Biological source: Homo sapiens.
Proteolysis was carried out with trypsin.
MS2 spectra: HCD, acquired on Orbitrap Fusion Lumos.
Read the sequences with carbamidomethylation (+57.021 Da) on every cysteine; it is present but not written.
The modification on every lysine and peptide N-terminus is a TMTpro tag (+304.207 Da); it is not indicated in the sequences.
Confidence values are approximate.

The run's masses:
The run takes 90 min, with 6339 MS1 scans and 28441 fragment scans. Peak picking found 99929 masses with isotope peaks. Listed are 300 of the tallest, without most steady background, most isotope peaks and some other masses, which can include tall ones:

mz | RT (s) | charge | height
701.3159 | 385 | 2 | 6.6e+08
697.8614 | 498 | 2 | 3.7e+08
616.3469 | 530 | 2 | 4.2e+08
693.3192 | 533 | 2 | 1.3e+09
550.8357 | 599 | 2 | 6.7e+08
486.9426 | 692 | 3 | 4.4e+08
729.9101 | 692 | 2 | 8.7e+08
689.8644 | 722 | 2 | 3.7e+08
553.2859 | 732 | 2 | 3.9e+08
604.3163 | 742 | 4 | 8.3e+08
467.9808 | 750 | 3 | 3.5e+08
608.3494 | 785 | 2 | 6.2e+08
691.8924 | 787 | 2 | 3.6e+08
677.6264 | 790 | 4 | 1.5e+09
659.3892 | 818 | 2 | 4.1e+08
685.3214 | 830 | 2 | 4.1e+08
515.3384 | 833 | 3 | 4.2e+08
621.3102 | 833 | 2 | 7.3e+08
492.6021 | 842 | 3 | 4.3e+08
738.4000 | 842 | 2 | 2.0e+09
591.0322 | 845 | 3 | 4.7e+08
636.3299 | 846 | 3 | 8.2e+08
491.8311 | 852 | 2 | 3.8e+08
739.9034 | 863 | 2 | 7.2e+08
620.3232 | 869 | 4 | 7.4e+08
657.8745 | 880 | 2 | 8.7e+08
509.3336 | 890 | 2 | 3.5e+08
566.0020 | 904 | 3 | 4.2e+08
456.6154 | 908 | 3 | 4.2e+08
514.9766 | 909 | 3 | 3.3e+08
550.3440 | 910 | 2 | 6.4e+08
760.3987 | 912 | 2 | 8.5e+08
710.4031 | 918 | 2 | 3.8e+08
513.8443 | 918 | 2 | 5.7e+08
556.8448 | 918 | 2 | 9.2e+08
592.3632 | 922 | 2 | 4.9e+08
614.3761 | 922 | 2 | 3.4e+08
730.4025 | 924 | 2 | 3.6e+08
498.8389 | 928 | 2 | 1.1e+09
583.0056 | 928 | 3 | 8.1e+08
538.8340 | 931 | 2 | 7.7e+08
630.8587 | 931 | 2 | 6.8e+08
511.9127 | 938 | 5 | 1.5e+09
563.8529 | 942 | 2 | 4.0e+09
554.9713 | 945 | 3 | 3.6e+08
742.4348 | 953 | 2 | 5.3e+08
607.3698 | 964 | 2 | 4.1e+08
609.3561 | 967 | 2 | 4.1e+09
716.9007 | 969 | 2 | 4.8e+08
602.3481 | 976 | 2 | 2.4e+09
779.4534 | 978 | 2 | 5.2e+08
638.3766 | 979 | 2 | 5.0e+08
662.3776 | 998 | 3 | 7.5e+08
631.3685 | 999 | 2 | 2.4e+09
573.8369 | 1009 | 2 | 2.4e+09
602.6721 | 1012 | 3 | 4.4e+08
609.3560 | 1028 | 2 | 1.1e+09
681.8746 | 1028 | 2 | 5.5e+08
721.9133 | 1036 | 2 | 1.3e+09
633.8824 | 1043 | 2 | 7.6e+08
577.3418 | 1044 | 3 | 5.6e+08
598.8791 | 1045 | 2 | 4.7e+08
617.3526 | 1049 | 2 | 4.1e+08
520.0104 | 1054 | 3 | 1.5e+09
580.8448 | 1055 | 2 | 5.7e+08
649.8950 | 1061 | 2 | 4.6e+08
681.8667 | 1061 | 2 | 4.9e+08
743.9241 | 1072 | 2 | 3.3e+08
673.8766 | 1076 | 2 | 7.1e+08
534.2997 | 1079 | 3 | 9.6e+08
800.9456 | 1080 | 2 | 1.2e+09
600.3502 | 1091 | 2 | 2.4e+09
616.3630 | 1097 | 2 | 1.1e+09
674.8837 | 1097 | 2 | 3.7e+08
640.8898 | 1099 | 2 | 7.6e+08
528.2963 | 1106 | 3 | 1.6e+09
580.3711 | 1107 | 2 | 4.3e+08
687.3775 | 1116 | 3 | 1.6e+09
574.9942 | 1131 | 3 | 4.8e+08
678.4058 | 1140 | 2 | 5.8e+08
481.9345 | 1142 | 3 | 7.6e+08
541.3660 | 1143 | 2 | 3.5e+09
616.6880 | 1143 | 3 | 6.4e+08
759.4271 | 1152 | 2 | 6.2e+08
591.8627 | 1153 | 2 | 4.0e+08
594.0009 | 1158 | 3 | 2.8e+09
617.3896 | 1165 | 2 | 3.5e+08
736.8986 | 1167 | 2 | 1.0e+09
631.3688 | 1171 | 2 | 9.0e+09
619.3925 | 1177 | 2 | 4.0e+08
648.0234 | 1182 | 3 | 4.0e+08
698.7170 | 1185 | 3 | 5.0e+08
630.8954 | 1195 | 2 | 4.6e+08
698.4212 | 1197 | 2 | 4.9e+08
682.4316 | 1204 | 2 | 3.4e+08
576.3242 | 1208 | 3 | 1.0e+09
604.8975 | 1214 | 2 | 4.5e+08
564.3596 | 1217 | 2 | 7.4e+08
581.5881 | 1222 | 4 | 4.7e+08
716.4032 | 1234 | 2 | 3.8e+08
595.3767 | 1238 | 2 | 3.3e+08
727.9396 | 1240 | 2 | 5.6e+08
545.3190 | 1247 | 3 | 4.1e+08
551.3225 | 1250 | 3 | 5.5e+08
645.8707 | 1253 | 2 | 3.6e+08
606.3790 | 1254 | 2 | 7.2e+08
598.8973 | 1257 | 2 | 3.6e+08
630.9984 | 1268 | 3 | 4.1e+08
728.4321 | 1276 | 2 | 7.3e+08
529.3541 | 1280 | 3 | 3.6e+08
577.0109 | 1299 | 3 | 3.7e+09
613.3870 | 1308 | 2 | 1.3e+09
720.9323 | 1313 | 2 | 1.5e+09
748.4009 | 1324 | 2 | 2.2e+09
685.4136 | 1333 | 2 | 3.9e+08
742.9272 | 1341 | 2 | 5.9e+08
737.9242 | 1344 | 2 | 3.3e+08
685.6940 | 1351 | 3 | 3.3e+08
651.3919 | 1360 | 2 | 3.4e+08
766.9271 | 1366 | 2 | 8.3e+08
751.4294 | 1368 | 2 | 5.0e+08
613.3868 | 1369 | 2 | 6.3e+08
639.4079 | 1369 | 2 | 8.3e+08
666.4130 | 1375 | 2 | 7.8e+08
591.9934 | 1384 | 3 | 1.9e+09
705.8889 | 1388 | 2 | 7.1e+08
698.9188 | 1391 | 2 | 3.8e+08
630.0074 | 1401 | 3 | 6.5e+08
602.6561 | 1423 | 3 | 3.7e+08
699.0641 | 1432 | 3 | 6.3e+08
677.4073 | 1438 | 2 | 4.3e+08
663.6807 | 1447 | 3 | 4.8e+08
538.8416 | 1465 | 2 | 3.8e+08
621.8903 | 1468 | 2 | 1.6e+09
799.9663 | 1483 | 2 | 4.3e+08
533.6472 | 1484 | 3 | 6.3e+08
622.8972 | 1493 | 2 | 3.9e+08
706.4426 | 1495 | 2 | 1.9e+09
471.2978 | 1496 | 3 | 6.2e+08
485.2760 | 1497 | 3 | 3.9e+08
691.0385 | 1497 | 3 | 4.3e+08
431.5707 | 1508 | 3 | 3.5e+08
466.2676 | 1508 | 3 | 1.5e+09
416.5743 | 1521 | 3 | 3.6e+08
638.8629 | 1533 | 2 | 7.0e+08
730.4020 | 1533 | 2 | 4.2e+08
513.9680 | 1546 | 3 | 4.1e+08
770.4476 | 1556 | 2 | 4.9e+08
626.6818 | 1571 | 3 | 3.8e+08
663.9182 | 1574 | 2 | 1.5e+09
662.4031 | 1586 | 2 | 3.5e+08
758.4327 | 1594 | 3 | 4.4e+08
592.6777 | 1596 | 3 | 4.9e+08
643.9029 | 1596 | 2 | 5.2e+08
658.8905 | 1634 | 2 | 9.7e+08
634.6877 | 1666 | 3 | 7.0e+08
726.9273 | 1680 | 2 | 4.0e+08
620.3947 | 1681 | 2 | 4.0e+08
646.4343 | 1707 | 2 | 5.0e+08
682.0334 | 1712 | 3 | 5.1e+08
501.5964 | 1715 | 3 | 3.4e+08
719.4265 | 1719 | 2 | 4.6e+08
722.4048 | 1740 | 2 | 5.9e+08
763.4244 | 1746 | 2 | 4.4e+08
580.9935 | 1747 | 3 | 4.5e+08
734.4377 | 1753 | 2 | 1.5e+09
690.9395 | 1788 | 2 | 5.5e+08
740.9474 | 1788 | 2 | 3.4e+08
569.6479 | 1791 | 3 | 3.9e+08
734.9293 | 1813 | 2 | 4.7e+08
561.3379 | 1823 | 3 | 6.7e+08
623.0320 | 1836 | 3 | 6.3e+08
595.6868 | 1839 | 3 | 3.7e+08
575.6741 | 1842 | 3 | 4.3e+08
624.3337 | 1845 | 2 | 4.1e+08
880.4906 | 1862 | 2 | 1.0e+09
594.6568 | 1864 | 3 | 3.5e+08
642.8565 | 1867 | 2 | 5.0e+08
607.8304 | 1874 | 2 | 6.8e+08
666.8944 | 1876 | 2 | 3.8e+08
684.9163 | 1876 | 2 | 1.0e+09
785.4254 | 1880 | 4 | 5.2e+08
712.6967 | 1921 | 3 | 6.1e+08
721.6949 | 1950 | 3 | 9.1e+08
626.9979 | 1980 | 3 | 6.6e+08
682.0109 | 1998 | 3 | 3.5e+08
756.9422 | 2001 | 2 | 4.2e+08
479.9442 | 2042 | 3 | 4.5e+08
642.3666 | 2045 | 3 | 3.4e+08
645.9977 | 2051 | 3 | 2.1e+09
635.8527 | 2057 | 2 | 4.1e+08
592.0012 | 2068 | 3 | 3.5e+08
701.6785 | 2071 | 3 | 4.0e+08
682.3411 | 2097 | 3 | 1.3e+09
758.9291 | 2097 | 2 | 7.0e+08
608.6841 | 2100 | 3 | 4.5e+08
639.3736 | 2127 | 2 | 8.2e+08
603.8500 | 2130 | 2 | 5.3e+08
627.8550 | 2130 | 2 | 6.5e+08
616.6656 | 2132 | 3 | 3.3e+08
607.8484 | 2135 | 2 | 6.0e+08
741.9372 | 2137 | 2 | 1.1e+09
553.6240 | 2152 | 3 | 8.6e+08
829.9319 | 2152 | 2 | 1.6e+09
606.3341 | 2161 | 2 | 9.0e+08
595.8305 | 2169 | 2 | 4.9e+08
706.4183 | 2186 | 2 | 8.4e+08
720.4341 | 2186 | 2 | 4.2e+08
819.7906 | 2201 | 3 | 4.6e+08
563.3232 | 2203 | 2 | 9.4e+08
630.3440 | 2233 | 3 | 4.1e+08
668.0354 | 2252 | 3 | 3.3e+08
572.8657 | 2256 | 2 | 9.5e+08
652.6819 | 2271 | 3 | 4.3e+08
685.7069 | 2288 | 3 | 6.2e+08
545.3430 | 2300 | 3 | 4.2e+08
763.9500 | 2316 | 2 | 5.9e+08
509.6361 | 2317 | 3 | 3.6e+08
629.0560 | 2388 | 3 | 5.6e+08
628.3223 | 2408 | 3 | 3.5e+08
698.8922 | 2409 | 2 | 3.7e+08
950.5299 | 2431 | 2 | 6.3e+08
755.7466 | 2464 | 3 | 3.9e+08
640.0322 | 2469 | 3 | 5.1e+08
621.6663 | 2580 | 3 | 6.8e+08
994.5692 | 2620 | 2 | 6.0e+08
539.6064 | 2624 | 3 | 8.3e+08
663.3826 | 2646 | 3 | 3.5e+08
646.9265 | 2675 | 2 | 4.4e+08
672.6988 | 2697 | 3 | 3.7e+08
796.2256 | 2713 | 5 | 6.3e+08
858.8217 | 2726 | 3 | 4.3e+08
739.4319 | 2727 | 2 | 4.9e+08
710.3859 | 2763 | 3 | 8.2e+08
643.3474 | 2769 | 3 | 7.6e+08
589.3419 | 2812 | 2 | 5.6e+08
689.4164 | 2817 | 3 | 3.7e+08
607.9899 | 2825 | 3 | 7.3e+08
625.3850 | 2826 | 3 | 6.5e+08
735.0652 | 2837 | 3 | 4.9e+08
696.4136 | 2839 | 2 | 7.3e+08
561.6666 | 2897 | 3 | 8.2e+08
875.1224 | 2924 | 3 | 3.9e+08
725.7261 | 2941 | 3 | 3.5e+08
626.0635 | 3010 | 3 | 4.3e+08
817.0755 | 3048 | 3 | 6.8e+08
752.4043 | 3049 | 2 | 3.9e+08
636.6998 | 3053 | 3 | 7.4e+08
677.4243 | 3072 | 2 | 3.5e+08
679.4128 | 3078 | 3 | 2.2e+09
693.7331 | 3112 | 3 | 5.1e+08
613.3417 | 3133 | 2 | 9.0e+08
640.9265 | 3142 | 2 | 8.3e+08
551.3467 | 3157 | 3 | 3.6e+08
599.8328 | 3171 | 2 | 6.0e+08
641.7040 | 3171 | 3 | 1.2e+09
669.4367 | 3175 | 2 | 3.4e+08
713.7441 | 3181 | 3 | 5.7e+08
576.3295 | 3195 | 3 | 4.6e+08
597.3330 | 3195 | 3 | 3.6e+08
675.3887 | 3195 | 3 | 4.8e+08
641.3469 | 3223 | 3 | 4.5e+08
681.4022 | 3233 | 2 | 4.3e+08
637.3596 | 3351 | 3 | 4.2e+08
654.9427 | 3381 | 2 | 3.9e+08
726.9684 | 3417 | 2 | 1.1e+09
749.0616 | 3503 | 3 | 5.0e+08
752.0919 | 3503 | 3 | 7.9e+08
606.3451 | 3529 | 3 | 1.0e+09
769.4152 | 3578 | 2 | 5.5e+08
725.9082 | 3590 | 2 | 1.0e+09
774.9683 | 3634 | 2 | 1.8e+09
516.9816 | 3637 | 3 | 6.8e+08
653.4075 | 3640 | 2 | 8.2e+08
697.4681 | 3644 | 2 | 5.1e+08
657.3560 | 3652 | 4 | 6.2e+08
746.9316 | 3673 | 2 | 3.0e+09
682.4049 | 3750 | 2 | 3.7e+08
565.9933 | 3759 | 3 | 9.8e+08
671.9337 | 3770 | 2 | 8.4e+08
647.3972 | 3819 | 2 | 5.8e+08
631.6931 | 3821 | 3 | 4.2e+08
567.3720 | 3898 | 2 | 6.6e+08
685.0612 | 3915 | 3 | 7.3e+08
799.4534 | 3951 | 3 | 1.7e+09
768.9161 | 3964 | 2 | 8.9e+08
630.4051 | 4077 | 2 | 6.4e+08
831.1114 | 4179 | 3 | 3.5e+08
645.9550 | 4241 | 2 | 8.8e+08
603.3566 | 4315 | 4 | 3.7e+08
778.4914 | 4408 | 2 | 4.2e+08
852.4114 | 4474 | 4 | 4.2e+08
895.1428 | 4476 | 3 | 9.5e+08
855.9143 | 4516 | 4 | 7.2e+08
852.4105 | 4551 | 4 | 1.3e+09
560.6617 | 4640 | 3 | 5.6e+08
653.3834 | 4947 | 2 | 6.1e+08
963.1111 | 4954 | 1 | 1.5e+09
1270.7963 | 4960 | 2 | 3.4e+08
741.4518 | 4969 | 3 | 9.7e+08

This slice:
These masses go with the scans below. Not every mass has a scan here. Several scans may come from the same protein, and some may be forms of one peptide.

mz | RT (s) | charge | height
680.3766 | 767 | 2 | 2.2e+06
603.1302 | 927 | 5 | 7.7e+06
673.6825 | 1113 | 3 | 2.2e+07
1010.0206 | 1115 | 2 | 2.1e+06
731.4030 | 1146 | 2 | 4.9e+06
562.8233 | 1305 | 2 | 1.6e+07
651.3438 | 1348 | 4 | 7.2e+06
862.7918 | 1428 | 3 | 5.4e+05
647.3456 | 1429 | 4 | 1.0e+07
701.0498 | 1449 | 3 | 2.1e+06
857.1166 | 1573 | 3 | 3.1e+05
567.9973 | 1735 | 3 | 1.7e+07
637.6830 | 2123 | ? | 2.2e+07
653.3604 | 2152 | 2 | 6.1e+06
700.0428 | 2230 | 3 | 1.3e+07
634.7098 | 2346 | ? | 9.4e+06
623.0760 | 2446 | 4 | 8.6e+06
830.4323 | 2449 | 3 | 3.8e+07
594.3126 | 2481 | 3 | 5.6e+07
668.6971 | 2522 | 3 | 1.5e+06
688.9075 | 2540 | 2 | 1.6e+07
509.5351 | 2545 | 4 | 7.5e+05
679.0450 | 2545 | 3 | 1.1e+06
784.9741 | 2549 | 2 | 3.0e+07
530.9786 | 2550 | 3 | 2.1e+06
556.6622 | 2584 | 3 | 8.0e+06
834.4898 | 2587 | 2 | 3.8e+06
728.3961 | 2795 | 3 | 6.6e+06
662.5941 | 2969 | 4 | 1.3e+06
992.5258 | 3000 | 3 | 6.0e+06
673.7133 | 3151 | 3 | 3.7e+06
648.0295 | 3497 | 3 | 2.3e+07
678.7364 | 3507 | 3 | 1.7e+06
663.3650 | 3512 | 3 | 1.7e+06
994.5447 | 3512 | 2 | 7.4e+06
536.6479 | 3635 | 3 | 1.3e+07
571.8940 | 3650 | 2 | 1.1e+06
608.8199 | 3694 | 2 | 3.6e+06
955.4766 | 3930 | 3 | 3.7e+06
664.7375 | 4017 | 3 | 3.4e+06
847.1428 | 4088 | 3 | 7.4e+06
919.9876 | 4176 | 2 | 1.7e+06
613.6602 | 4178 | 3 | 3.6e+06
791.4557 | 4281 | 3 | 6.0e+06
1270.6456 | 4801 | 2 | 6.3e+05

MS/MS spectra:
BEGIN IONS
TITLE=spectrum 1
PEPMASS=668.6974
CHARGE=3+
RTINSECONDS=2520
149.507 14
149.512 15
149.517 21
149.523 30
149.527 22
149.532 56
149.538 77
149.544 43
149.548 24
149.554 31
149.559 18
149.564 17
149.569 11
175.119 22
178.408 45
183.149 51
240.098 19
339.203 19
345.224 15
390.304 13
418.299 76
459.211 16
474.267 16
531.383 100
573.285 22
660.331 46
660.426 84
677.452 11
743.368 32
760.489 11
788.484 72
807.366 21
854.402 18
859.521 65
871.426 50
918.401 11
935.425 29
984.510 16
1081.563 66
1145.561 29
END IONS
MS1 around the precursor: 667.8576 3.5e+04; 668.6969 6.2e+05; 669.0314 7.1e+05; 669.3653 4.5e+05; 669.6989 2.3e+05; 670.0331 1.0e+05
Top hit: LIEQAPIQM(ox)GEEAVR
Confidence: almost certain
Protein: Telomere-associated protein RIF1 (RIF1, Q5UIP0)
Fragment assignments:
mz,ion
175.119,y1
339.203,internal PIQ
345.224,y3
390.304,a1
418.299,b1
459.211,y8-H2O^2
474.267,y4
531.383,b2
573.285,y10^2
660.331,y6
660.426,b3
743.368,y7-CH4SO
760.489,a4
788.484,b4
807.366,y7
859.521,b5
871.426,y8-CH4SO
918.401,y8-NH3
935.425,y8
984.510,y9-CH4SO
1081.563,y10-CH4SO
1145.561,y10

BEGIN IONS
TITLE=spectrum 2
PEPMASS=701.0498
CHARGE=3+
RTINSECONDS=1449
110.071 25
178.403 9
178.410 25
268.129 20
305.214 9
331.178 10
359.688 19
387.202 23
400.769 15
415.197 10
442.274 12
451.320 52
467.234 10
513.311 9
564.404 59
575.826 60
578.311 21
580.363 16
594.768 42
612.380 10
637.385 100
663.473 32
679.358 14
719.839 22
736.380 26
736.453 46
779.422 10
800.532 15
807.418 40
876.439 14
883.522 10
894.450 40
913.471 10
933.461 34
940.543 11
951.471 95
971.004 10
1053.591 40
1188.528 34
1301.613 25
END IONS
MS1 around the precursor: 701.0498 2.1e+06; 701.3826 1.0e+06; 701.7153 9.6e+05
Top hit: HAVEGDCDIHVLK
Confidence: almost certain
Protein: Alpha-2-HS-glycoprotein (AHSG, P12763, Bos taurus), a common contaminant
Fragment assignments:
mz,ion
110.071,imm. H
305.214,tag ion
400.769,y4^2
442.274,b1
451.320,y1
513.311,b2
564.404,y2
594.768,b8^2
612.380,b3
663.473,y3
719.839,b10^2
736.380,y10-H2O^2
800.532,y4
913.471,b6
1188.528,b8
1301.613,b9

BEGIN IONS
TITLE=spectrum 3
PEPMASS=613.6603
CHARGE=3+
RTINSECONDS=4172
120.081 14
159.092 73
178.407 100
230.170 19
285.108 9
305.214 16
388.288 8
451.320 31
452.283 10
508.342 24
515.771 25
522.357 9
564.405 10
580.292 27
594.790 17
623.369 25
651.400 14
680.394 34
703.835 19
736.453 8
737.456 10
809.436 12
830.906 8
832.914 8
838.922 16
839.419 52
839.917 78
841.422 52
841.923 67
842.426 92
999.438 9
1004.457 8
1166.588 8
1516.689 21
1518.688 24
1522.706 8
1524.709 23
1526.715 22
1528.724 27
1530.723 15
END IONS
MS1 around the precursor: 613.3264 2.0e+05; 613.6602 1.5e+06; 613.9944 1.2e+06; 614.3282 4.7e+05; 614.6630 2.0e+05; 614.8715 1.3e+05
Top hit: FLDELEDEAK with a sodium ion in place of a proton (+21.982 Da); the site is not settled
Confidence: highly likely
Protein: Cytochrome c oxidase assembly factor 3 homolog, mitochondrial (COA3, Q9Y2R0)
Fragment assignments:
mz,ion
120.081,imm. F
305.214,tag ion
451.320,y1
452.283,b1
515.771,y6^2
522.357,y2
580.292,y7^2
651.400,y3
680.394,b3
809.436,b4

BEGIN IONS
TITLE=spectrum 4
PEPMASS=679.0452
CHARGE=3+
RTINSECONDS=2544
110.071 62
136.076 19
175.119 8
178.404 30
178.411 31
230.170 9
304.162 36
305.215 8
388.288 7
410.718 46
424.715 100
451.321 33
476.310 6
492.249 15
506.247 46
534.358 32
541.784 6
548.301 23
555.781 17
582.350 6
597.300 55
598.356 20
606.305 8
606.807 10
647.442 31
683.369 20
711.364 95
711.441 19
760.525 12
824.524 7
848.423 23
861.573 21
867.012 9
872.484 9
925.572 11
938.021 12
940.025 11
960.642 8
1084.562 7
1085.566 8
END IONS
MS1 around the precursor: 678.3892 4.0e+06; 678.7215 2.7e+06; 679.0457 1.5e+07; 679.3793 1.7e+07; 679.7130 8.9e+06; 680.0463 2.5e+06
Top hit: ENYHYVTILM(ox)K
Confidence: almost certain
Protein: Nucleotide triphosphate diphosphatase NUDT15 (NUDT15, Q9NV35)
Fragment assignments:
mz,ion
110.071,imm. H
136.076,imm. Y
305.215,tag ion
424.715,b4^2
451.321,y1
506.247,b5^2
534.358,y2-CH4SO
548.301,b2
555.781,b6^2
597.300,b7-H2O^2
598.356,y2
606.305,b7^2
606.807,b7^2+i
647.442,y3-CH4SO
683.369,a3
711.364,b3
711.441,y3
760.525,y4-CH4SO
824.524,y4
848.423,b4
861.573,y5-CH4SO
925.572,y5
960.642,y6-CH4SO

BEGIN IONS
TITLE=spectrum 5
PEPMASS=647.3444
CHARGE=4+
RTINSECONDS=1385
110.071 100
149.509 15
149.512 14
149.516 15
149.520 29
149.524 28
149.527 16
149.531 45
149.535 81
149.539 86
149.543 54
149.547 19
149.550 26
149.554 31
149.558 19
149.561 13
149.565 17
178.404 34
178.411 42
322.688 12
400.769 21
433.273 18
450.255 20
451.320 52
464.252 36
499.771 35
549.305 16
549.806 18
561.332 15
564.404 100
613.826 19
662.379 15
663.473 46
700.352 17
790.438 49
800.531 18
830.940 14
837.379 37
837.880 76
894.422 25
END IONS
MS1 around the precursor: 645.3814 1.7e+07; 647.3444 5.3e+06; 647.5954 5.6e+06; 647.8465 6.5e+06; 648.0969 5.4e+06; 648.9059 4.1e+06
Compared with scan 2, the neutral mass is about 485.22 Da heavier. Shared peaks include that scan's y1, y2, y3, y4 and y4^2. Moved by the same mass, divided by the ion's charge: scan 2's b8^2 to 837.379 (b12^2 here).
Top hit: QQTQHAVEGDCDIHVLK
Confidence: almost certain
Protein: Alpha-2-HS-glycoprotein (AHSG, P12763, Bos taurus), a common contaminant
Fragment assignments:
mz,ion
110.071,imm. H
400.769,y4^2
433.273,b1
451.320,y1
464.252,b5^2
499.771,b6^2
549.305,b7^2
549.806,b7^2+i
561.332,b2
564.404,y2
613.826,b8^2
662.379,b3
663.473,y3
790.438,b4
800.531,y4
837.379,b12^2

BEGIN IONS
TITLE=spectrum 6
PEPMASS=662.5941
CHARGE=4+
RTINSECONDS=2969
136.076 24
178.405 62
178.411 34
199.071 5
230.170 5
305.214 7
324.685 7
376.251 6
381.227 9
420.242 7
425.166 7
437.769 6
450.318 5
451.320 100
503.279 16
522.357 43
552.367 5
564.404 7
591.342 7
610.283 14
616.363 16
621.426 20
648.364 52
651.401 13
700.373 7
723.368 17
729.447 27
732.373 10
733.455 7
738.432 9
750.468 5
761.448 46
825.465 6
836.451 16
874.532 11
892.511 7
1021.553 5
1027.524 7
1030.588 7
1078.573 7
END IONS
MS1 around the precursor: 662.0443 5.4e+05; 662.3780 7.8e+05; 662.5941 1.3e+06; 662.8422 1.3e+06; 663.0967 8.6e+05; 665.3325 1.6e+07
Top hit: ASQGLLSSIENSESDSSEAK
Confidence: almost certain
Protein: Telomere-associated protein RIF1 (RIF1, Q5UIP0)
Fragment assignments:
mz,ion
305.214,tag ion
376.251,b1
451.320,y1
522.357,y2
591.342,b3
648.364,b4
651.401,y3
733.455,a5
738.432,y4
761.448,b5
825.465,y5
874.532,b6
1027.524,y7
1030.588,b8-H2O

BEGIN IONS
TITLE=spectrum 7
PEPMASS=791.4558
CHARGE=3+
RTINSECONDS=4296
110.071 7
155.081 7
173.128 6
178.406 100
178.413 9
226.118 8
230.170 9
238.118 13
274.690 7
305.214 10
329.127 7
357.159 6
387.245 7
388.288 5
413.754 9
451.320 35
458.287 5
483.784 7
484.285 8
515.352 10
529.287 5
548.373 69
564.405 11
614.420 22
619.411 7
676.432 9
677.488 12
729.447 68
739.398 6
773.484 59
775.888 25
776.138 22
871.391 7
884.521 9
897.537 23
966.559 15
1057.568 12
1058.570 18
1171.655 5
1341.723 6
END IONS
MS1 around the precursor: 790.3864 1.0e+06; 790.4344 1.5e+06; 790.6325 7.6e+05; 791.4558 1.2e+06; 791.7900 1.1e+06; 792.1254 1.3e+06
Top hit: PLVDPACITSIQPGAPK
Confidence: almost certain
Protein: Serine/threonine-protein kinase PAK 4 (PAK4, O96013)
Fragment assignments:
mz,ion
155.081,internal PG
226.118,internal QP
274.690,y2^2
305.214,tag ion
329.127,internal PAC
387.245,y5^2
451.320,y1
515.352,b2
548.373,y2
614.420,b3
619.411,y3
676.432,y4
729.447,b4
773.484,y5
884.521,y6-NH3
897.537,b6
1057.568,b7

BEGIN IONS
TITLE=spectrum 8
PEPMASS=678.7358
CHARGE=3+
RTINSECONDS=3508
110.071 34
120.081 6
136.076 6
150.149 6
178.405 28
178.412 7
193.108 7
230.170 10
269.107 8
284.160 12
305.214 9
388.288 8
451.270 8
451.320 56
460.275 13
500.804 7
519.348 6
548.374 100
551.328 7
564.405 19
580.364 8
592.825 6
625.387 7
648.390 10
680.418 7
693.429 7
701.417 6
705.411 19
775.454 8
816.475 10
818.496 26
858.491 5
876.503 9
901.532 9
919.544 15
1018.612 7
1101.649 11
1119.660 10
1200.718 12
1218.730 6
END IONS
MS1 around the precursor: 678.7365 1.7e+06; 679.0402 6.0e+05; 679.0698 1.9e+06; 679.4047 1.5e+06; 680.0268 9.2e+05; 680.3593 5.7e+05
Top hit: TIEGITVTVHMPK
Confidence: almost certain
Protein: AP-3 complex subunit mu-1 (AP3M1, Q9Y2T2)
Fragment assignments:
mz,ion
110.071,imm. H
269.107,internal HM
305.214,tag ion
451.320,y1
519.348,b2
548.374,y2
648.390,b3
705.411,b4
816.475,y4
818.496,b5
901.532,b6-H2O
919.544,b6
1018.612,b7
1101.649,b8-H2O
1119.660,b8
1200.718,b9-H2O
1218.730,b9

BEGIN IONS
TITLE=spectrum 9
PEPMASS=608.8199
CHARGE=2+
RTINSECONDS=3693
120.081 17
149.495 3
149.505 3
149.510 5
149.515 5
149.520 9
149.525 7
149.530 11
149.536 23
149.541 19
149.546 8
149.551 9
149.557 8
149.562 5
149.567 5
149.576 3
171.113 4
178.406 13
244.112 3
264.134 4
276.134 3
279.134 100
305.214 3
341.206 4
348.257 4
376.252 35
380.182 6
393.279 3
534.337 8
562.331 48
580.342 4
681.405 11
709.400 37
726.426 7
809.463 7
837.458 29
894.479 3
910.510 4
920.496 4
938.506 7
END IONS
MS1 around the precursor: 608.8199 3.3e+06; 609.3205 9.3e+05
Top hit: AWFQTPY
Confidence: highly likely
Protein: Chromodomain Y-like protein (CDYL, Q9Y232) (or a close relative)
Fragment assignments:
mz,ion
120.081,imm. F
276.134,internal FQ
279.134,y2
305.214,tag ion
348.257,a1
376.252,b1
380.182,y3
534.337,a2
562.331,b2
681.405,a3
709.400,b3
809.463,a4
837.458,b4
910.510,a5
920.496,b5-H2O
938.506,b5

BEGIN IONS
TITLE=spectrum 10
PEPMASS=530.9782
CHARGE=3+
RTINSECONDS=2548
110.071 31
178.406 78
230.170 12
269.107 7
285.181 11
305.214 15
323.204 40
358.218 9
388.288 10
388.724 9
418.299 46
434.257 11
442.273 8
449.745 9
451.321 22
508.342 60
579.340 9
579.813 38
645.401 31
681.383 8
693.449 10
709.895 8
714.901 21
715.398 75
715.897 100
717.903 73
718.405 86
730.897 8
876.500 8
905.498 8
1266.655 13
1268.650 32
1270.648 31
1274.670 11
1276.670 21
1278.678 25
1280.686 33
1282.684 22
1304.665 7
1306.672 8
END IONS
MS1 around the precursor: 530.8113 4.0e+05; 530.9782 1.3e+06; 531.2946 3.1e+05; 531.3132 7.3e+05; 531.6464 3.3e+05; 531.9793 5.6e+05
Top hit: EAVRADHGK
Confidence: less likely
Next best: EVITEIEK, carrying a sodium ion in place of a proton (+21.982 Da) at an undetermined site - less likely
The fragments do not clearly separate these candidates.
Fragment assignments (first sequence):
mz,ion
110.071,imm. H
305.214,tag ion
323.204,y3^2
434.257,b1
451.321,y1
508.342,y2
579.340,y8^2
645.401,y3

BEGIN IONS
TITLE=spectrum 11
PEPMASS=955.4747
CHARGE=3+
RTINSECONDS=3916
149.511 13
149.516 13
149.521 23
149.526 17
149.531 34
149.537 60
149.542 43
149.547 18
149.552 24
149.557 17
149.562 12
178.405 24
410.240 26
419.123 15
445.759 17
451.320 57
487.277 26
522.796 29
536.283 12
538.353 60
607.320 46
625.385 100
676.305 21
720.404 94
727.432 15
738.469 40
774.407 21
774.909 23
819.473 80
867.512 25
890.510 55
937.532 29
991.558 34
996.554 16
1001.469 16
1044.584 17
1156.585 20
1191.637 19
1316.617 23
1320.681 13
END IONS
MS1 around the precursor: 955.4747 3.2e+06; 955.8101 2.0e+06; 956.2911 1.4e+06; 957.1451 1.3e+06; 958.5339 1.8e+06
Top hit: CAALVATAEENLCCEELSSK as its M+1 isotope
Confidence: highly likely
Protein: Telomere-associated protein RIF1 (RIF1, Q5UIP0)
Fragment assignments:
mz,ion
419.123,internal CEE
451.320,y1
536.283,b2
538.353,y2
607.320,b3
625.385,y3
720.404,b4
738.469,y4
819.473,b5
867.512,y5
890.510,b6
991.558,b7
996.554,y6
1044.584,b8-H2O
1156.585,y7
1191.637,b9
1316.617,y8
1320.681,b10

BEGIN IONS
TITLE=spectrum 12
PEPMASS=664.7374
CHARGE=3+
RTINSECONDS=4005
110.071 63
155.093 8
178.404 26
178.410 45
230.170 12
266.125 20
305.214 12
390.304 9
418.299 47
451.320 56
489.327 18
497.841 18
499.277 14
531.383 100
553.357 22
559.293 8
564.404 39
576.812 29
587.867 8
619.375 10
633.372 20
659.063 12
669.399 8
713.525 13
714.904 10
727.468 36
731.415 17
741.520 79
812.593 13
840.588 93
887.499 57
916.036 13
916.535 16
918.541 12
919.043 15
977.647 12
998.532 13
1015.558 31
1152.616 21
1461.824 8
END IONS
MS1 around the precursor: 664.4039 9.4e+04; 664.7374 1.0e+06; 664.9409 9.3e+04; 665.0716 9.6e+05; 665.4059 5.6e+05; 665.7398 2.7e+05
Top hit: LLPLVHQCYLK
Confidence: almost certain
Protein: Glutaredoxin-2, mitochondrial (GLRX2, Q9NS18)
Fragment assignments:
mz,ion
110.071,imm. H
266.125,internal HQ
305.214,tag ion
390.304,a1
418.299,b1
451.320,y1
489.327,b6^2
531.383,b2
553.357,b7^2
564.404,y2
576.812,y6^2
633.372,b8^2
659.063,parent-NH3^3
713.525,a4
714.904,b9^2
727.468,y3
731.415,y9^2
741.520,b4
812.593,a5
840.588,b5
887.499,y4
977.647,b6
998.532,y5-NH3
1015.558,y5
1152.616,y6
1461.824,y9

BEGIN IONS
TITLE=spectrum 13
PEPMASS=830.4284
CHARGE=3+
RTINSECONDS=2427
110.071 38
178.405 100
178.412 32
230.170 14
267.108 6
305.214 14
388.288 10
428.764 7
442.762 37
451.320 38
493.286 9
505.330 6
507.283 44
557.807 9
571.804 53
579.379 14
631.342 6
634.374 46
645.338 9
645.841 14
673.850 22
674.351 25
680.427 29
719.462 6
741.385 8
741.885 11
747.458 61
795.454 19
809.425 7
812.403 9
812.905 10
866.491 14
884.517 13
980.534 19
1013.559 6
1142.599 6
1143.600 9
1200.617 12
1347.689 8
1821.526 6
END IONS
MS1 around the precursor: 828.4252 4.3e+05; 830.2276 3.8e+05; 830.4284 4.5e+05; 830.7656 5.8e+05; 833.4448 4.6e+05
Top hit: SLELHEEFGYNADTQK
Confidence: almost certain
Protein: Arfaptin-1 (ARFIP1, P53367)
Fragment assignments:
mz,ion
110.071,imm. H
267.108,internal HE
305.214,tag ion
442.762,b5^2
451.320,y1
505.330,b2
507.283,b6^2
571.804,b7^2
579.379,y2
634.374,b3
645.338,b8^2
645.841,b8^2+i
673.850,b9^2
674.351,y9^2
680.427,y3
719.462,a4
747.458,b4
795.454,y4
812.403,b11^2
812.905,b11^2+i
866.491,y5
884.517,b5
980.534,y6
1013.559,b6
1142.599,b7
1143.600,y7
1200.617,y8
1347.689,y9

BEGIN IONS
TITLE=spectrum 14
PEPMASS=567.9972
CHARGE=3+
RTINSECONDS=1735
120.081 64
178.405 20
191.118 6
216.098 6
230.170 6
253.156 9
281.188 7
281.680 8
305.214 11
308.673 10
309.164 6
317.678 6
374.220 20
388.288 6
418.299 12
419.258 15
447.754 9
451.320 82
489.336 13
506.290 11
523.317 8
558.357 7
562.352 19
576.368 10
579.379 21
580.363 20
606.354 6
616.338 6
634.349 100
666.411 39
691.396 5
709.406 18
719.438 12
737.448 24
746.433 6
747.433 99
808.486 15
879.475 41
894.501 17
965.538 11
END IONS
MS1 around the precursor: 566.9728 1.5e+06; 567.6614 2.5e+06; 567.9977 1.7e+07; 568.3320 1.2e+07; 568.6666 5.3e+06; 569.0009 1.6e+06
Top hit: NSQLFAASQK
Confidence: almost certain
Protein: Chromodomain Y-like protein (CDYL, Q9Y232)
Fragment assignments:
mz,ion
120.081,imm. F
216.098,internal SQ
281.680,y2-NH3^2
305.214,tag ion
419.258,b1
451.320,y1
506.290,b2
562.352,y2-NH3
579.379,y2
606.354,a3
616.338,b3-H2O
634.349,b3
666.411,y3
719.438,y4-H2O
737.448,y4
747.433,b4
808.486,y5
894.501,b5
965.538,b6

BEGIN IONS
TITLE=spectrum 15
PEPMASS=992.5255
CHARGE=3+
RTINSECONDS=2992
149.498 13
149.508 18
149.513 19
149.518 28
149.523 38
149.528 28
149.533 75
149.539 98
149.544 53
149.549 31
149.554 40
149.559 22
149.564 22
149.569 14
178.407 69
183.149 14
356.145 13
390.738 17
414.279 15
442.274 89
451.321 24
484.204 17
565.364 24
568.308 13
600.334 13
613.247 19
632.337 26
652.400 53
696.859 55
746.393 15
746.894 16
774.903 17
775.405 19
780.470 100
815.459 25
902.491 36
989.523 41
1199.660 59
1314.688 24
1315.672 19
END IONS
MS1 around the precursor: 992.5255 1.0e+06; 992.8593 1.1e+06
Top hit: HPLQPEEQEVGIDPLSSYSNK
Confidence: almost certain
Protein: TBC1 domain family member 5 (TBC1D5, Q92609)
Fragment assignments:
mz,ion
356.145,internal PEE
390.738,b4^2
414.279,a1
442.274,b1
451.321,y1
484.204,internal QPEE
565.364,y2
568.308,b7^2
600.334,y8^2
613.247,internal PEEQE
632.337,b8^2
696.859,b9^2
746.393,b10^2
746.894,b10^2+i
774.903,b11^2
775.405,b11^2+i
780.470,b4
815.459,y4
902.491,y5
989.523,y6
1199.660,y8
1314.688,y9

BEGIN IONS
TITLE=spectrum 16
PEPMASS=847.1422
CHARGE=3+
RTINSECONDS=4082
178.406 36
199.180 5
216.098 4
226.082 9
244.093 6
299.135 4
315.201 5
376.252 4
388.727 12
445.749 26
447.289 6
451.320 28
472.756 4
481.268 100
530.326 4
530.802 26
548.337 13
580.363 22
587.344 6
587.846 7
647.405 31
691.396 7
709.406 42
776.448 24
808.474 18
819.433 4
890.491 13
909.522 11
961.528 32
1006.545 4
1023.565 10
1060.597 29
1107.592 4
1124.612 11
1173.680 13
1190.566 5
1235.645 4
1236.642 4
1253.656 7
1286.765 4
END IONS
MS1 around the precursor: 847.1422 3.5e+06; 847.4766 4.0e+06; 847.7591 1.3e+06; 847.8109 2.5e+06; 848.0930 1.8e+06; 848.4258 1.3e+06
Top hit: AATVENAVLLETNTVEEK
Confidence: almost certain
Protein: Telomere-associated protein RIF1 (RIF1, Q5UIP0)
Fragment assignments:
mz,ion
216.098,internal TN
226.082,internal EN-H2O
244.093,internal EN
376.252,b1
447.289,b2
451.320,y1
530.326,b3-H2O
548.337,b3
580.363,y2
647.405,b4
691.396,y3-H2O
709.406,y3
776.448,b5
808.474,y4
890.491,b6
909.522,y5
961.528,b7
1006.545,y6-NH3
1023.565,y6
1060.597,b8
1107.592,y7-NH3
1124.612,y7
1173.680,b9
1235.645,y8-H2O
1236.642,y8-H2O+i
1253.656,y8
1286.765,b10

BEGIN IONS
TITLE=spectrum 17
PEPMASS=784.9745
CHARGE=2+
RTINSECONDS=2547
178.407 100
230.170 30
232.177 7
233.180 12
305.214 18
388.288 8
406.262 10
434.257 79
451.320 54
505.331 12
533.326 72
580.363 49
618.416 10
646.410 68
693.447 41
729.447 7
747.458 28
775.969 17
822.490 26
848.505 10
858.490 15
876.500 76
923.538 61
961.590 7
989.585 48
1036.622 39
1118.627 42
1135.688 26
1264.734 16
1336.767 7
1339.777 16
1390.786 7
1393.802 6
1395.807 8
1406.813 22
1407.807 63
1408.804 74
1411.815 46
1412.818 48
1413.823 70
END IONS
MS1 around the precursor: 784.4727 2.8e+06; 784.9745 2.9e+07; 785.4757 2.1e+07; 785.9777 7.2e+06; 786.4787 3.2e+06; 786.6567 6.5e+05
Top hit: EVITEIEK
Confidence: more likely than not
Next best: EVLTELEK - less likely
Leucine and isoleucine cannot be told apart here.
Protein: Telomere-associated protein RIF1 (RIF1, Q5UIP0) (or a close relative)
Fragment assignments (first sequence):
mz,ion
305.214,tag ion
406.262,a1
434.257,b1
451.320,y1
505.331,a2
533.326,b2
580.363,y2
618.416,a3
646.410,b3
693.447,y3
729.447,b4-H2O
747.458,b4
775.969,parent-H2O^2
822.490,y4
848.505,a5
858.490,b5-H2O
876.500,b5
923.538,y5
961.590,a6
989.585,b6
1036.622,y6
1118.627,b7
1135.688,y7

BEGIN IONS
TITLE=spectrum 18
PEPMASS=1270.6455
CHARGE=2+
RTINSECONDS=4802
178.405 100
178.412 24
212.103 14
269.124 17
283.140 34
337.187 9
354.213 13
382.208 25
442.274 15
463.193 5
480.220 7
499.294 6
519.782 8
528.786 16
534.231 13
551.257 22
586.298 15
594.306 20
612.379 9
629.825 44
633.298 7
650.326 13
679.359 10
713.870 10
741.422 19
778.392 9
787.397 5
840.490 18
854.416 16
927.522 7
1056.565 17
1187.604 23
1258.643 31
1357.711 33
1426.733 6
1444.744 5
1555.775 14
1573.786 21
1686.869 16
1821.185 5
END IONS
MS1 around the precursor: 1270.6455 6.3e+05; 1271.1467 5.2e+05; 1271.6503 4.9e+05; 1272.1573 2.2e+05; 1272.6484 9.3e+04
Top hit: no reliable match

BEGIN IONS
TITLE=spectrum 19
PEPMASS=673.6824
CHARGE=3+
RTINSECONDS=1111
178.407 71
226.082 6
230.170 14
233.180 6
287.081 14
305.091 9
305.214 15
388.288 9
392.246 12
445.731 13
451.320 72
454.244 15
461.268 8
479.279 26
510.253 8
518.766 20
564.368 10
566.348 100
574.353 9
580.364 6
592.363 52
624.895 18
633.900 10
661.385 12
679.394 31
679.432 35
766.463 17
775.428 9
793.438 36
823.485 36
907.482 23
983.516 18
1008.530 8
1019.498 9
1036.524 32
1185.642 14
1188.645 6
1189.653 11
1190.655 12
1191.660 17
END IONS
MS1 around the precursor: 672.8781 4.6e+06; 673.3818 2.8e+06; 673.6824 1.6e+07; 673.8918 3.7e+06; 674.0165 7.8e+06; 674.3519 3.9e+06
Top hit: SSLSNNECGSLDK
Confidence: almost certain
Protein: Telomere-associated protein RIF1 (RIF1, Q5UIP0)
Fragment assignments:
mz,ion
287.081,internal CGS-H2O
305.091,internal CGS
305.214,tag ion
392.246,b1
451.320,y1
461.268,b2-H2O
479.279,b2
564.368,a3
566.348,y2
574.353,b3-H2O
592.363,b3
661.385,b4-H2O
679.394,b4
679.432,y3
766.463,y4
775.428,b5-H2O
793.438,b5
823.485,y5
907.482,b6
983.516,y6
1008.530,a7
1019.498,b7-NH3
1036.524,b7

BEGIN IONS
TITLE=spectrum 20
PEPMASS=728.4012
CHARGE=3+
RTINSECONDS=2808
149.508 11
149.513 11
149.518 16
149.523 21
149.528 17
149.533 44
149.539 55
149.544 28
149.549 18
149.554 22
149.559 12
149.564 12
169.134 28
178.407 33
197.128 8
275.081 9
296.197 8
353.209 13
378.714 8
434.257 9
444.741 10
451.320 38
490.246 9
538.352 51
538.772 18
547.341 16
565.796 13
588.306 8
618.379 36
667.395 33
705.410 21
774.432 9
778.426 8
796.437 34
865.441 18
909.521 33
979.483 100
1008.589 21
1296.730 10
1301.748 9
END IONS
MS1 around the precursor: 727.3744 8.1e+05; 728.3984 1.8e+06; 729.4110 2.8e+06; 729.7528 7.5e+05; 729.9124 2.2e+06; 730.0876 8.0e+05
Top hit: ELASCNPVVLEESK
Confidence: almost certain
Protein: Chromodomain Y-like protein (CDYL, Q9Y232)
Fragment assignments:
mz,ion
169.134,internal PV-CO
197.128,internal PV
275.081,internal CN
296.197,internal PVV
434.257,b1
451.320,y1
538.352,y2
547.341,b2
618.379,b3
667.395,y3
705.410,b4
778.426,y4-H2O
796.437,y4
865.441,b5
909.521,y5
979.483,b6
1008.589,y6

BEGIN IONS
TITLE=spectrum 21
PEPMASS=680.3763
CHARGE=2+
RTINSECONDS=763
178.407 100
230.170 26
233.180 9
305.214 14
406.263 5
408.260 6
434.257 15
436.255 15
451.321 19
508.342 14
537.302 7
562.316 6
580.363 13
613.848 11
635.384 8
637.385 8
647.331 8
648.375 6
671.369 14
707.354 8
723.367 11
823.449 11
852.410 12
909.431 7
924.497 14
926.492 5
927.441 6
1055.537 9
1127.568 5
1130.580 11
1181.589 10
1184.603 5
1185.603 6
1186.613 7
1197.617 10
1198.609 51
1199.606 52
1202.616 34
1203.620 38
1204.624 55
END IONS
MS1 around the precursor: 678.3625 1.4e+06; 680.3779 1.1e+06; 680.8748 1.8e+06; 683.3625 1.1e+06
Top hit: MTGEEGK
Confidence: almost certain
Protein: Telomere-associated protein RIF1 (RIF1, Q5UIP0)
Fragment assignments:
mz,ion
305.214,tag ion
408.260,a1
436.255,b1
451.321,y1
508.342,y2
537.302,b2
637.385,y3
671.369,parent-H2O^2
723.367,b4
823.449,y5
852.410,b5
909.431,b6
924.497,y6

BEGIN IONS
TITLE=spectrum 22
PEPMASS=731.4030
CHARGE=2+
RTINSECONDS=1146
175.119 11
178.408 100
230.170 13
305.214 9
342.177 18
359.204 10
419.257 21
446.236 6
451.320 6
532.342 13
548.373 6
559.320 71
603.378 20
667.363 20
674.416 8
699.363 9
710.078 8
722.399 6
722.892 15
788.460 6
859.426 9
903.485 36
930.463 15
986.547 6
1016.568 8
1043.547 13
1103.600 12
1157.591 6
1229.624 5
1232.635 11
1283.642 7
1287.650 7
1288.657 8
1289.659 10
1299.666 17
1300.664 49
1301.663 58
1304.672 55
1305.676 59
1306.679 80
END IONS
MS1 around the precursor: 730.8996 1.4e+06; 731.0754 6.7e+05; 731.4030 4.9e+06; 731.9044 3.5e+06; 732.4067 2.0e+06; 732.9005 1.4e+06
Top hit: NLAANDLSPSR
Confidence: almost certain
Protein: 5-cytosine rRNA methyltransferase NSUN4 (NSUN4, Q96CB9)
Fragment assignments:
mz,ion
175.119,y1
305.214,tag ion
342.177,y3-NH3
359.204,y3
419.257,b1
446.236,y4
532.342,b2
559.320,y5
603.378,b3
674.416,b4
722.399,parent-H2O^2
722.892,parent-NH3^2
788.460,b5
859.426,y8
903.485,b6
930.463,y9
1016.568,b7
1043.547,y10
1103.600,b8

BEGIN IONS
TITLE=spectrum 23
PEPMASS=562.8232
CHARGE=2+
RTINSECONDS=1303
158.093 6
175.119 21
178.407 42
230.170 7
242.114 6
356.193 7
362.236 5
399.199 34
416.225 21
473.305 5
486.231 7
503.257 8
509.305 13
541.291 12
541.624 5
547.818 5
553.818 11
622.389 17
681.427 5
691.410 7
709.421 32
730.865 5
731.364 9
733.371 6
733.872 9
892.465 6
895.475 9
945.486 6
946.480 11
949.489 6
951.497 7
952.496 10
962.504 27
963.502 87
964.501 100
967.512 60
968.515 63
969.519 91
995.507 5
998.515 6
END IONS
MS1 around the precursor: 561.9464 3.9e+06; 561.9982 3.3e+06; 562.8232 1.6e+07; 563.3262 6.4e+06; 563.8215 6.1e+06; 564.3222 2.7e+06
Top hit: GFLSPGSR
Confidence: almost certain
Protein: Telomere-associated protein RIF1 (RIF1, Q5UIP0)
Fragment assignments:
mz,ion
158.093,y1-NH3
175.119,y1
242.114,internal SPG
362.236,b1
399.199,y4-NH3
416.225,y4
486.231,y5-NH3
503.257,y5
509.305,b2
553.818,parent-H2O^2
622.389,b3
681.427,a4
691.410,b4-H2O
709.421,b4

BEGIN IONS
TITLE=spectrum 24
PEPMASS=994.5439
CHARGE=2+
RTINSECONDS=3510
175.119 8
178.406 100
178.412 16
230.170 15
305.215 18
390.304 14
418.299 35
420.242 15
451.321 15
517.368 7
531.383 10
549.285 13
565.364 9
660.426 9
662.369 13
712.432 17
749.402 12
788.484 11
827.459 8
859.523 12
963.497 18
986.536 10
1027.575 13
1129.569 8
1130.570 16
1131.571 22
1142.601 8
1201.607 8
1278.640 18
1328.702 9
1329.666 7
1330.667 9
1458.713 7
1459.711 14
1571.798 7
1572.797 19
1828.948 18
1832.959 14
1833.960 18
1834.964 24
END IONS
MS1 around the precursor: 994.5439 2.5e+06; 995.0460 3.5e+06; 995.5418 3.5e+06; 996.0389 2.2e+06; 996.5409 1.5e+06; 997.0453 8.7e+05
Compared with scan 1, this peptide measures about 16.00 Da lighter. The peaks in common include that scan's b1, b2, b3, b4, b5 and y1. Moved by the same mass: scan 1's y10 to 1129.569.
Top hit: LIEQAPIQMGEEAVR
Confidence: highly likely
Protein: Telomere-associated protein RIF1 (RIF1, Q5UIP0)
Fragment assignments:
mz,ion
175.119,y1
305.215,tag ion
390.304,a1
418.299,b1
531.383,b2
660.426,b3
788.484,b4
859.523,b5
1129.569,y10

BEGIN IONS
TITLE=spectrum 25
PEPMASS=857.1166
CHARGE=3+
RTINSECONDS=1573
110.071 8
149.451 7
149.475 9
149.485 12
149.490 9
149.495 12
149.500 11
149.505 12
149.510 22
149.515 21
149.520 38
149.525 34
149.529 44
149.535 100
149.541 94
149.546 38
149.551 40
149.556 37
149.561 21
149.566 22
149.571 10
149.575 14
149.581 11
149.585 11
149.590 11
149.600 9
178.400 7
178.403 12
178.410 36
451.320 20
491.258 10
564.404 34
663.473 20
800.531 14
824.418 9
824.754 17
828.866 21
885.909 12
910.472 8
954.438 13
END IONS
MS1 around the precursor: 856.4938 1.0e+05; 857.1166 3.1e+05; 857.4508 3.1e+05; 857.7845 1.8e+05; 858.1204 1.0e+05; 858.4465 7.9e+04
Top hit: Q(-nh3)QTQHAVEGDCDIHVLK
Confidence: less likely
Next best: QQ(-nh3)TQHAVEGDCDIHVLK - less likely; QQTQ(-nh3)HAVEGDCDIHVLK - less likely
Localization is not certain.
Protein: Alpha-2-HS-glycoprotein (AHSG, P12763, Bos taurus), a common contaminant, if the peptide is right
Fragment assignments (first sequence):
mz,ion
110.071,imm. H
451.320,y1
491.258,b6^2
564.404,y2
663.473,y3
800.531,y4
828.866,b12^2
910.472,b5

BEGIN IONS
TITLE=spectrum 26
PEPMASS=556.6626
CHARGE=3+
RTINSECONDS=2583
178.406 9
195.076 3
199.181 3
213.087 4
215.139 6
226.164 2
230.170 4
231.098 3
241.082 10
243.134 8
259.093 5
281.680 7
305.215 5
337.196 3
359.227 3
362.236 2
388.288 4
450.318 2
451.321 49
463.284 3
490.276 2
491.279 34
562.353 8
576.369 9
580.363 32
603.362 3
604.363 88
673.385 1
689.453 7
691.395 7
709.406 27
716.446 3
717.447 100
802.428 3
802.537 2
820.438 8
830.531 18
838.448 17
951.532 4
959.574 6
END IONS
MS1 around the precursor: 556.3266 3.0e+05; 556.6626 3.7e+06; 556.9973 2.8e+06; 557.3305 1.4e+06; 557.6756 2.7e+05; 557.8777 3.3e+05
Top hit: GEILLEEEK
Confidence: almost certain
Protein: Telomere-associated protein RIF1 (RIF1, Q5UIP0)
Fragment assignments:
mz,ion
215.139,internal EI-CO
226.164,y1^2
231.098,internal EE-CO
241.082,internal EE-H2O
243.134,internal EI
259.093,internal EE
281.680,y2-H2O^2
305.215,tag ion
362.236,b1
451.321,y1
463.284,a2
491.279,b2
562.353,y2-H2O
576.369,a3
580.363,y2
604.363,b3
689.453,a4
691.395,y3-H2O
709.406,y3
717.447,b4
802.537,a5
820.438,y4-H2O
830.531,b5
838.448,y4
951.532,y5
959.574,b6

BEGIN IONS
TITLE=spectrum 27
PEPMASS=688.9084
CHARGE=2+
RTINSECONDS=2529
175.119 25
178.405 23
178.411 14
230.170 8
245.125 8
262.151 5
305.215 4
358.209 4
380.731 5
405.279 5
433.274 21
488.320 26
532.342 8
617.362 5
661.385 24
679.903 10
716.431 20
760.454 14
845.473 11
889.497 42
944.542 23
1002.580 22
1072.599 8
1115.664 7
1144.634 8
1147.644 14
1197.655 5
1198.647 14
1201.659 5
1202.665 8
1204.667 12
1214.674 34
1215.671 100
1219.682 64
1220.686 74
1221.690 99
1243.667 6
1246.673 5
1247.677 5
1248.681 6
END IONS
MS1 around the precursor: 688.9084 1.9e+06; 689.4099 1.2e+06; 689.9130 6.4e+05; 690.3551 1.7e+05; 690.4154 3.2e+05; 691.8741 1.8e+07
Top hit: QVEVELLSR
Confidence: almost certain
Protein: Ceramide synthase 2 (CERS2, Q96G23)
Fragment assignments:
mz,ion
175.119,y1
245.125,y2-NH3
262.151,y2
305.215,tag ion
358.209,y3-NH3
405.279,a1
433.274,b1
488.320,y4
532.342,b2
617.362,y5
661.385,b3
679.903,parent-H2O^2
716.431,y6
760.454,b4
845.473,y7
889.497,b5
944.542,y8
1002.580,b6
1115.664,b7

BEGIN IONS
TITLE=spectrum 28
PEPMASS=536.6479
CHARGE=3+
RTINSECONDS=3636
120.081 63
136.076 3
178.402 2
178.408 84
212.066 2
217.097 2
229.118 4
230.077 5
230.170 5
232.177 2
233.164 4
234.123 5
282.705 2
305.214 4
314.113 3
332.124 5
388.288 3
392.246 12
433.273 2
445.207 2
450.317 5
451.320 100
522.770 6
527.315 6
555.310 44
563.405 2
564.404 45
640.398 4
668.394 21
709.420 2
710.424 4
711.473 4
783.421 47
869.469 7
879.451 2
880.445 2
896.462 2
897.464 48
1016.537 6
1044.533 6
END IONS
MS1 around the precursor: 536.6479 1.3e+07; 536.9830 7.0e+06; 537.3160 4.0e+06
Top hit: SYLDNFIK
Confidence: almost certain
Protein: Serine/threonine-protein kinase PAK 4 (PAK4, O96013)
Fragment assignments:
mz,ion
120.081,imm. F
136.076,imm. Y
229.118,internal LD
230.077,internal DN
282.705,y2^2
305.214,tag ion
392.246,b1
451.320,y1
527.315,y6^2
555.310,b2
564.404,y2
640.398,a3
668.394,b3
711.473,y3
783.421,b4
869.469,a5
879.451,b5-H2O
880.445,b5-NH3
897.464,b5
1016.537,a6
1044.533,b6

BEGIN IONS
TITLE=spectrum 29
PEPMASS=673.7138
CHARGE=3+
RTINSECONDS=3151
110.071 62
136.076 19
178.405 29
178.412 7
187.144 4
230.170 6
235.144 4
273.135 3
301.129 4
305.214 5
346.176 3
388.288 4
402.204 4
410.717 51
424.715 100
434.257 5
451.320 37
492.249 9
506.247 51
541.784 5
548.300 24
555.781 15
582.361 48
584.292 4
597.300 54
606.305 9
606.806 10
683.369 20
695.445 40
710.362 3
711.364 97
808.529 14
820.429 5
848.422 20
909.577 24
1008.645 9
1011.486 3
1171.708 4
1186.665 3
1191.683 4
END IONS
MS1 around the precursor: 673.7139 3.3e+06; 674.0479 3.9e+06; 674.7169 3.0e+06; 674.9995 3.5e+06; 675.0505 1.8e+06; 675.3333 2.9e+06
Compared with scan 4, this peptide measures about 15.99 Da lighter. The peaks in common include that scan's b2, b3, b4, b4^2, b5^2, b6^2, b7^2 and y1. Moved by the same mass: scan 4's y2 to 582.361, y3 to 695.445, y4 to 808.529, y5 to 909.577.
Top hit: ENYHYVTILMK
Confidence: almost certain
Protein: Nucleotide triphosphate diphosphatase NUDT15 (NUDT15, Q9NV35)
Fragment assignments:
mz,ion
110.071,imm. H
136.076,imm. Y
273.135,internal YH-CO
301.129,internal YH
305.214,tag ion
424.715,b4^2
434.257,b1
451.320,y1
506.247,b5^2
548.300,b2
555.781,b6^2
582.361,y2
597.300,b7-H2O^2
606.305,b7^2
606.806,b7^2+i
683.369,a3
695.445,y3
711.364,b3
808.529,y4
820.429,a4
848.422,b4
909.577,y5
1008.645,y6
1011.486,b5
1171.708,y7

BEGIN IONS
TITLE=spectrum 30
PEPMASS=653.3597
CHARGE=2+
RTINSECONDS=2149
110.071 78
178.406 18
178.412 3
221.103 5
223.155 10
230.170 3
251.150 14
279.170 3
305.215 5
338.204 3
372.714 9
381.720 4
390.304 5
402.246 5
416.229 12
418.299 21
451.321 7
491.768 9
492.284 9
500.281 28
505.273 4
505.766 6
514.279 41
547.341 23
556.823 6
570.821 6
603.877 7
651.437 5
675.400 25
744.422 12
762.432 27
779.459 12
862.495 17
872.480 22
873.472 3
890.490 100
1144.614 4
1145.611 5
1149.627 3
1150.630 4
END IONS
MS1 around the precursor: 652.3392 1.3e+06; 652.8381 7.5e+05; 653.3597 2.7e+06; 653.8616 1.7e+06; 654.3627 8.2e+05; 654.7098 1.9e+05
Top hit: IEQSQHLF
Confidence: almost certain
Protein: Arfaptin-1 (ARFIP1, P53367)
Fragment assignments:
mz,ion
110.071,imm. H
223.155,internal HL-CO
251.150,internal HL
279.170,y2
305.215,tag ion
390.304,a1
416.229,y3
418.299,b1
505.273,b6-H2O^2
505.766,b6-NH3^2
514.279,b6^2
547.341,b2
570.821,b7^2
675.400,b3
744.422,b4-H2O
762.432,b4
862.495,a5
872.480,b5-H2O
873.472,b5-NH3
890.490,b5

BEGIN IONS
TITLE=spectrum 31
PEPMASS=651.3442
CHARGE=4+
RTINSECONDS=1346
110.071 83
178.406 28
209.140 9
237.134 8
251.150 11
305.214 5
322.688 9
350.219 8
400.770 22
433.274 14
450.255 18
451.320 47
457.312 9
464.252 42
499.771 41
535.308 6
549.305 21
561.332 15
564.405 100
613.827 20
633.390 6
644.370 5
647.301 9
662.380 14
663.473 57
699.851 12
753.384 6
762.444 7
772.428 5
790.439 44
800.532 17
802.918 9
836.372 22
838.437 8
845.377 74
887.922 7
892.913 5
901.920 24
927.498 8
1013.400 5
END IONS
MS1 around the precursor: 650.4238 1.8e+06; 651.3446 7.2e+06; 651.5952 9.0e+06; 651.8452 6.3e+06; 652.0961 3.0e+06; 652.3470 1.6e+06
Top hit: unassigned

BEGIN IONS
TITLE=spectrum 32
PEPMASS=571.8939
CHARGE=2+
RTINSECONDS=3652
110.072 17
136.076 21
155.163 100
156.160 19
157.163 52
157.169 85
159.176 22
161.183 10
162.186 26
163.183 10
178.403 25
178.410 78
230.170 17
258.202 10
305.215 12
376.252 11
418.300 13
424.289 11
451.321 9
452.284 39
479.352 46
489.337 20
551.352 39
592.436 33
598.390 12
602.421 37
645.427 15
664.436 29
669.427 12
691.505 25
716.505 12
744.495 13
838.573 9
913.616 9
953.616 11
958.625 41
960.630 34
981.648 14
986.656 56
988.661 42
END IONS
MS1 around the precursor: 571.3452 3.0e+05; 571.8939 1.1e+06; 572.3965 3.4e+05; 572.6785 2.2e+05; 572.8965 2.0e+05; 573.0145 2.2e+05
Top hit: no peptide assigned

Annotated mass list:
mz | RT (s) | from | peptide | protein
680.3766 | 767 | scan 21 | MTGEEGK | RIF1
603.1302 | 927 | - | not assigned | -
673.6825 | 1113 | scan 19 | SSLSNNECGSLDK | RIF1
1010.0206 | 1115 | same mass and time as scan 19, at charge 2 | SSLSNNECGSLDK | RIF1
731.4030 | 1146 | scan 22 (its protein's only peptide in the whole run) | NLAANDLSPSR | NSUN4 (rests on one peptide)
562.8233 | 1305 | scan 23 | GFLSPGSR | RIF1
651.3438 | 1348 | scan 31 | not assigned | -
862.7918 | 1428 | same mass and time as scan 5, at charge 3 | QQTQHAVEGDCDIHVLK | AHSG of Bos taurus, a contaminant
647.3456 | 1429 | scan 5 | QQTQHAVEGDCDIHVLK | AHSG of Bos taurus, a contaminant
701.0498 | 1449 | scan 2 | HAVEGDCDIHVLK | AHSG of Bos taurus, a contaminant
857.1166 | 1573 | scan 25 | Q(-nh3)QTQHAVEGDCDIHVLK (only a guess) | AHSG of Bos taurus, a contaminant, if the peptide is right
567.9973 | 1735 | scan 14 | NSQLFAASQK | CDYL
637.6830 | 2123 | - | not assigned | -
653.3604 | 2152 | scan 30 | IEQSQHLF | ARFIP1
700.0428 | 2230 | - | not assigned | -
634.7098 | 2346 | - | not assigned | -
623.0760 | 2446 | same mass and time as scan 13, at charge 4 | SLELHEEFGYNADTQK | ARFIP1
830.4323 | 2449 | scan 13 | SLELHEEFGYNADTQK | ARFIP1
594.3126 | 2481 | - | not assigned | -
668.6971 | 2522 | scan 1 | LIEQAPIQM(ox)GEEAVR | RIF1
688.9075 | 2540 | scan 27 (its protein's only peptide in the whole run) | QVEVELLSR | CERS2 (rests on one peptide)
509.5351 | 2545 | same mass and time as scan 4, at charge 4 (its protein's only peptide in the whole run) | ENYHYVTILM(ox)K | NUDT15 (rests on one peptide)
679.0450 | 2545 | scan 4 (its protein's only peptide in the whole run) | ENYHYVTILM(ox)K | NUDT15 (rests on one peptide)
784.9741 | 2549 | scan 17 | EVITEIEK (I or L uncertain) | RIF1 (or a close relative)
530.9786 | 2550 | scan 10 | EAVRADHGK (only a guess) | -
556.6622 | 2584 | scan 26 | GEILLEEEK | RIF1
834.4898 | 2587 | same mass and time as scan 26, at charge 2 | GEILLEEEK | RIF1
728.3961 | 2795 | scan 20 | ELASCNPVVLEESK | CDYL
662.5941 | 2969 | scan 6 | ASQGLLSSIENSESDSSEAK | RIF1
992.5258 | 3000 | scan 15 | HPLQPEEQEVGIDPLSSYSNK | TBC1D5
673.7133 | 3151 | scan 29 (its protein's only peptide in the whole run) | ENYHYVTILMK | NUDT15 (rests on one peptide)
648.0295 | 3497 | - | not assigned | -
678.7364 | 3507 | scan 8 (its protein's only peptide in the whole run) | TIEGITVTVHMPK | AP3M1 (rests on one peptide)
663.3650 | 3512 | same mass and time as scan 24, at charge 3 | LIEQAPIQMGEEAVR | RIF1
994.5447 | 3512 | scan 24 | LIEQAPIQMGEEAVR | RIF1
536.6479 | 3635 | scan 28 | SYLDNFIK | PAK4
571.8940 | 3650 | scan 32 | not assigned | -
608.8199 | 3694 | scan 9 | AWFQTPY | CDYL (or a close relative)
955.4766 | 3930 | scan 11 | CAALVATAEENLCCEELSSK as its M+1 isotope | RIF1
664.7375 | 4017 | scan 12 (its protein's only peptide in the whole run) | LLPLVHQCYLK | GLRX2 (rests on one peptide)
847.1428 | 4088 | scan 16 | AATVENAVLLETNTVEEK | RIF1
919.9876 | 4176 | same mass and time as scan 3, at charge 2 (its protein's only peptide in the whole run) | FLDELEDEAK + a sodium ion in place of a proton (+21.982 Da) (site open) | COA3 (rests on one peptide)
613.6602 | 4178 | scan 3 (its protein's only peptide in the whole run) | FLDELEDEAK + a sodium ion in place of a proton (+21.982 Da) (site open) | COA3 (rests on one peptide)
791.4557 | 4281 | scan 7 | PLVDPACITSIQPGAPK | PAK4
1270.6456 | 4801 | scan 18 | not assigned | -

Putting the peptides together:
- Scans 1, 6, 11, 16, 17, 19, 21, 23, 24 and 26: 9 peptides of Telomere-associated protein RIF1 (RIF1, Q5UIP0). These scans cover residues 37-51, 169-183, 718-737, 1037-1045, 1148-1160, 1359-1376, 1541-1560 and 2257-2264 of its 2472 residues. 1 of the peptides could also come from a close relative.
- Scans 2 and 5: 2 peptides of Alpha-2-HS-glycoprotein (AHSG, P12763, Bos taurus), a common contaminant. These scans cover residues 104-120 of its 359 residues. Scan 25 may belong here too.
- Scans 7 and 28: 2 peptides of Serine/threonine-protein kinase PAK 4 (PAK4, O96013). These scans cover residues 52-68 and 319-326 of its 591 residues.
- Scans 9, 14 and 20: 3 peptides of Chromodomain Y-like protein (CDYL, Q9Y232). These scans cover residues 163-172, 469-475 and 539-552 of its 598 residues. 1 of the peptides could also come from a close relative.
- Scans 13 and 30: 2 peptides of Arfaptin-1 (ARFIP1, P53367). These scans cover residues 207-222 and 290-297 of its 373 residues.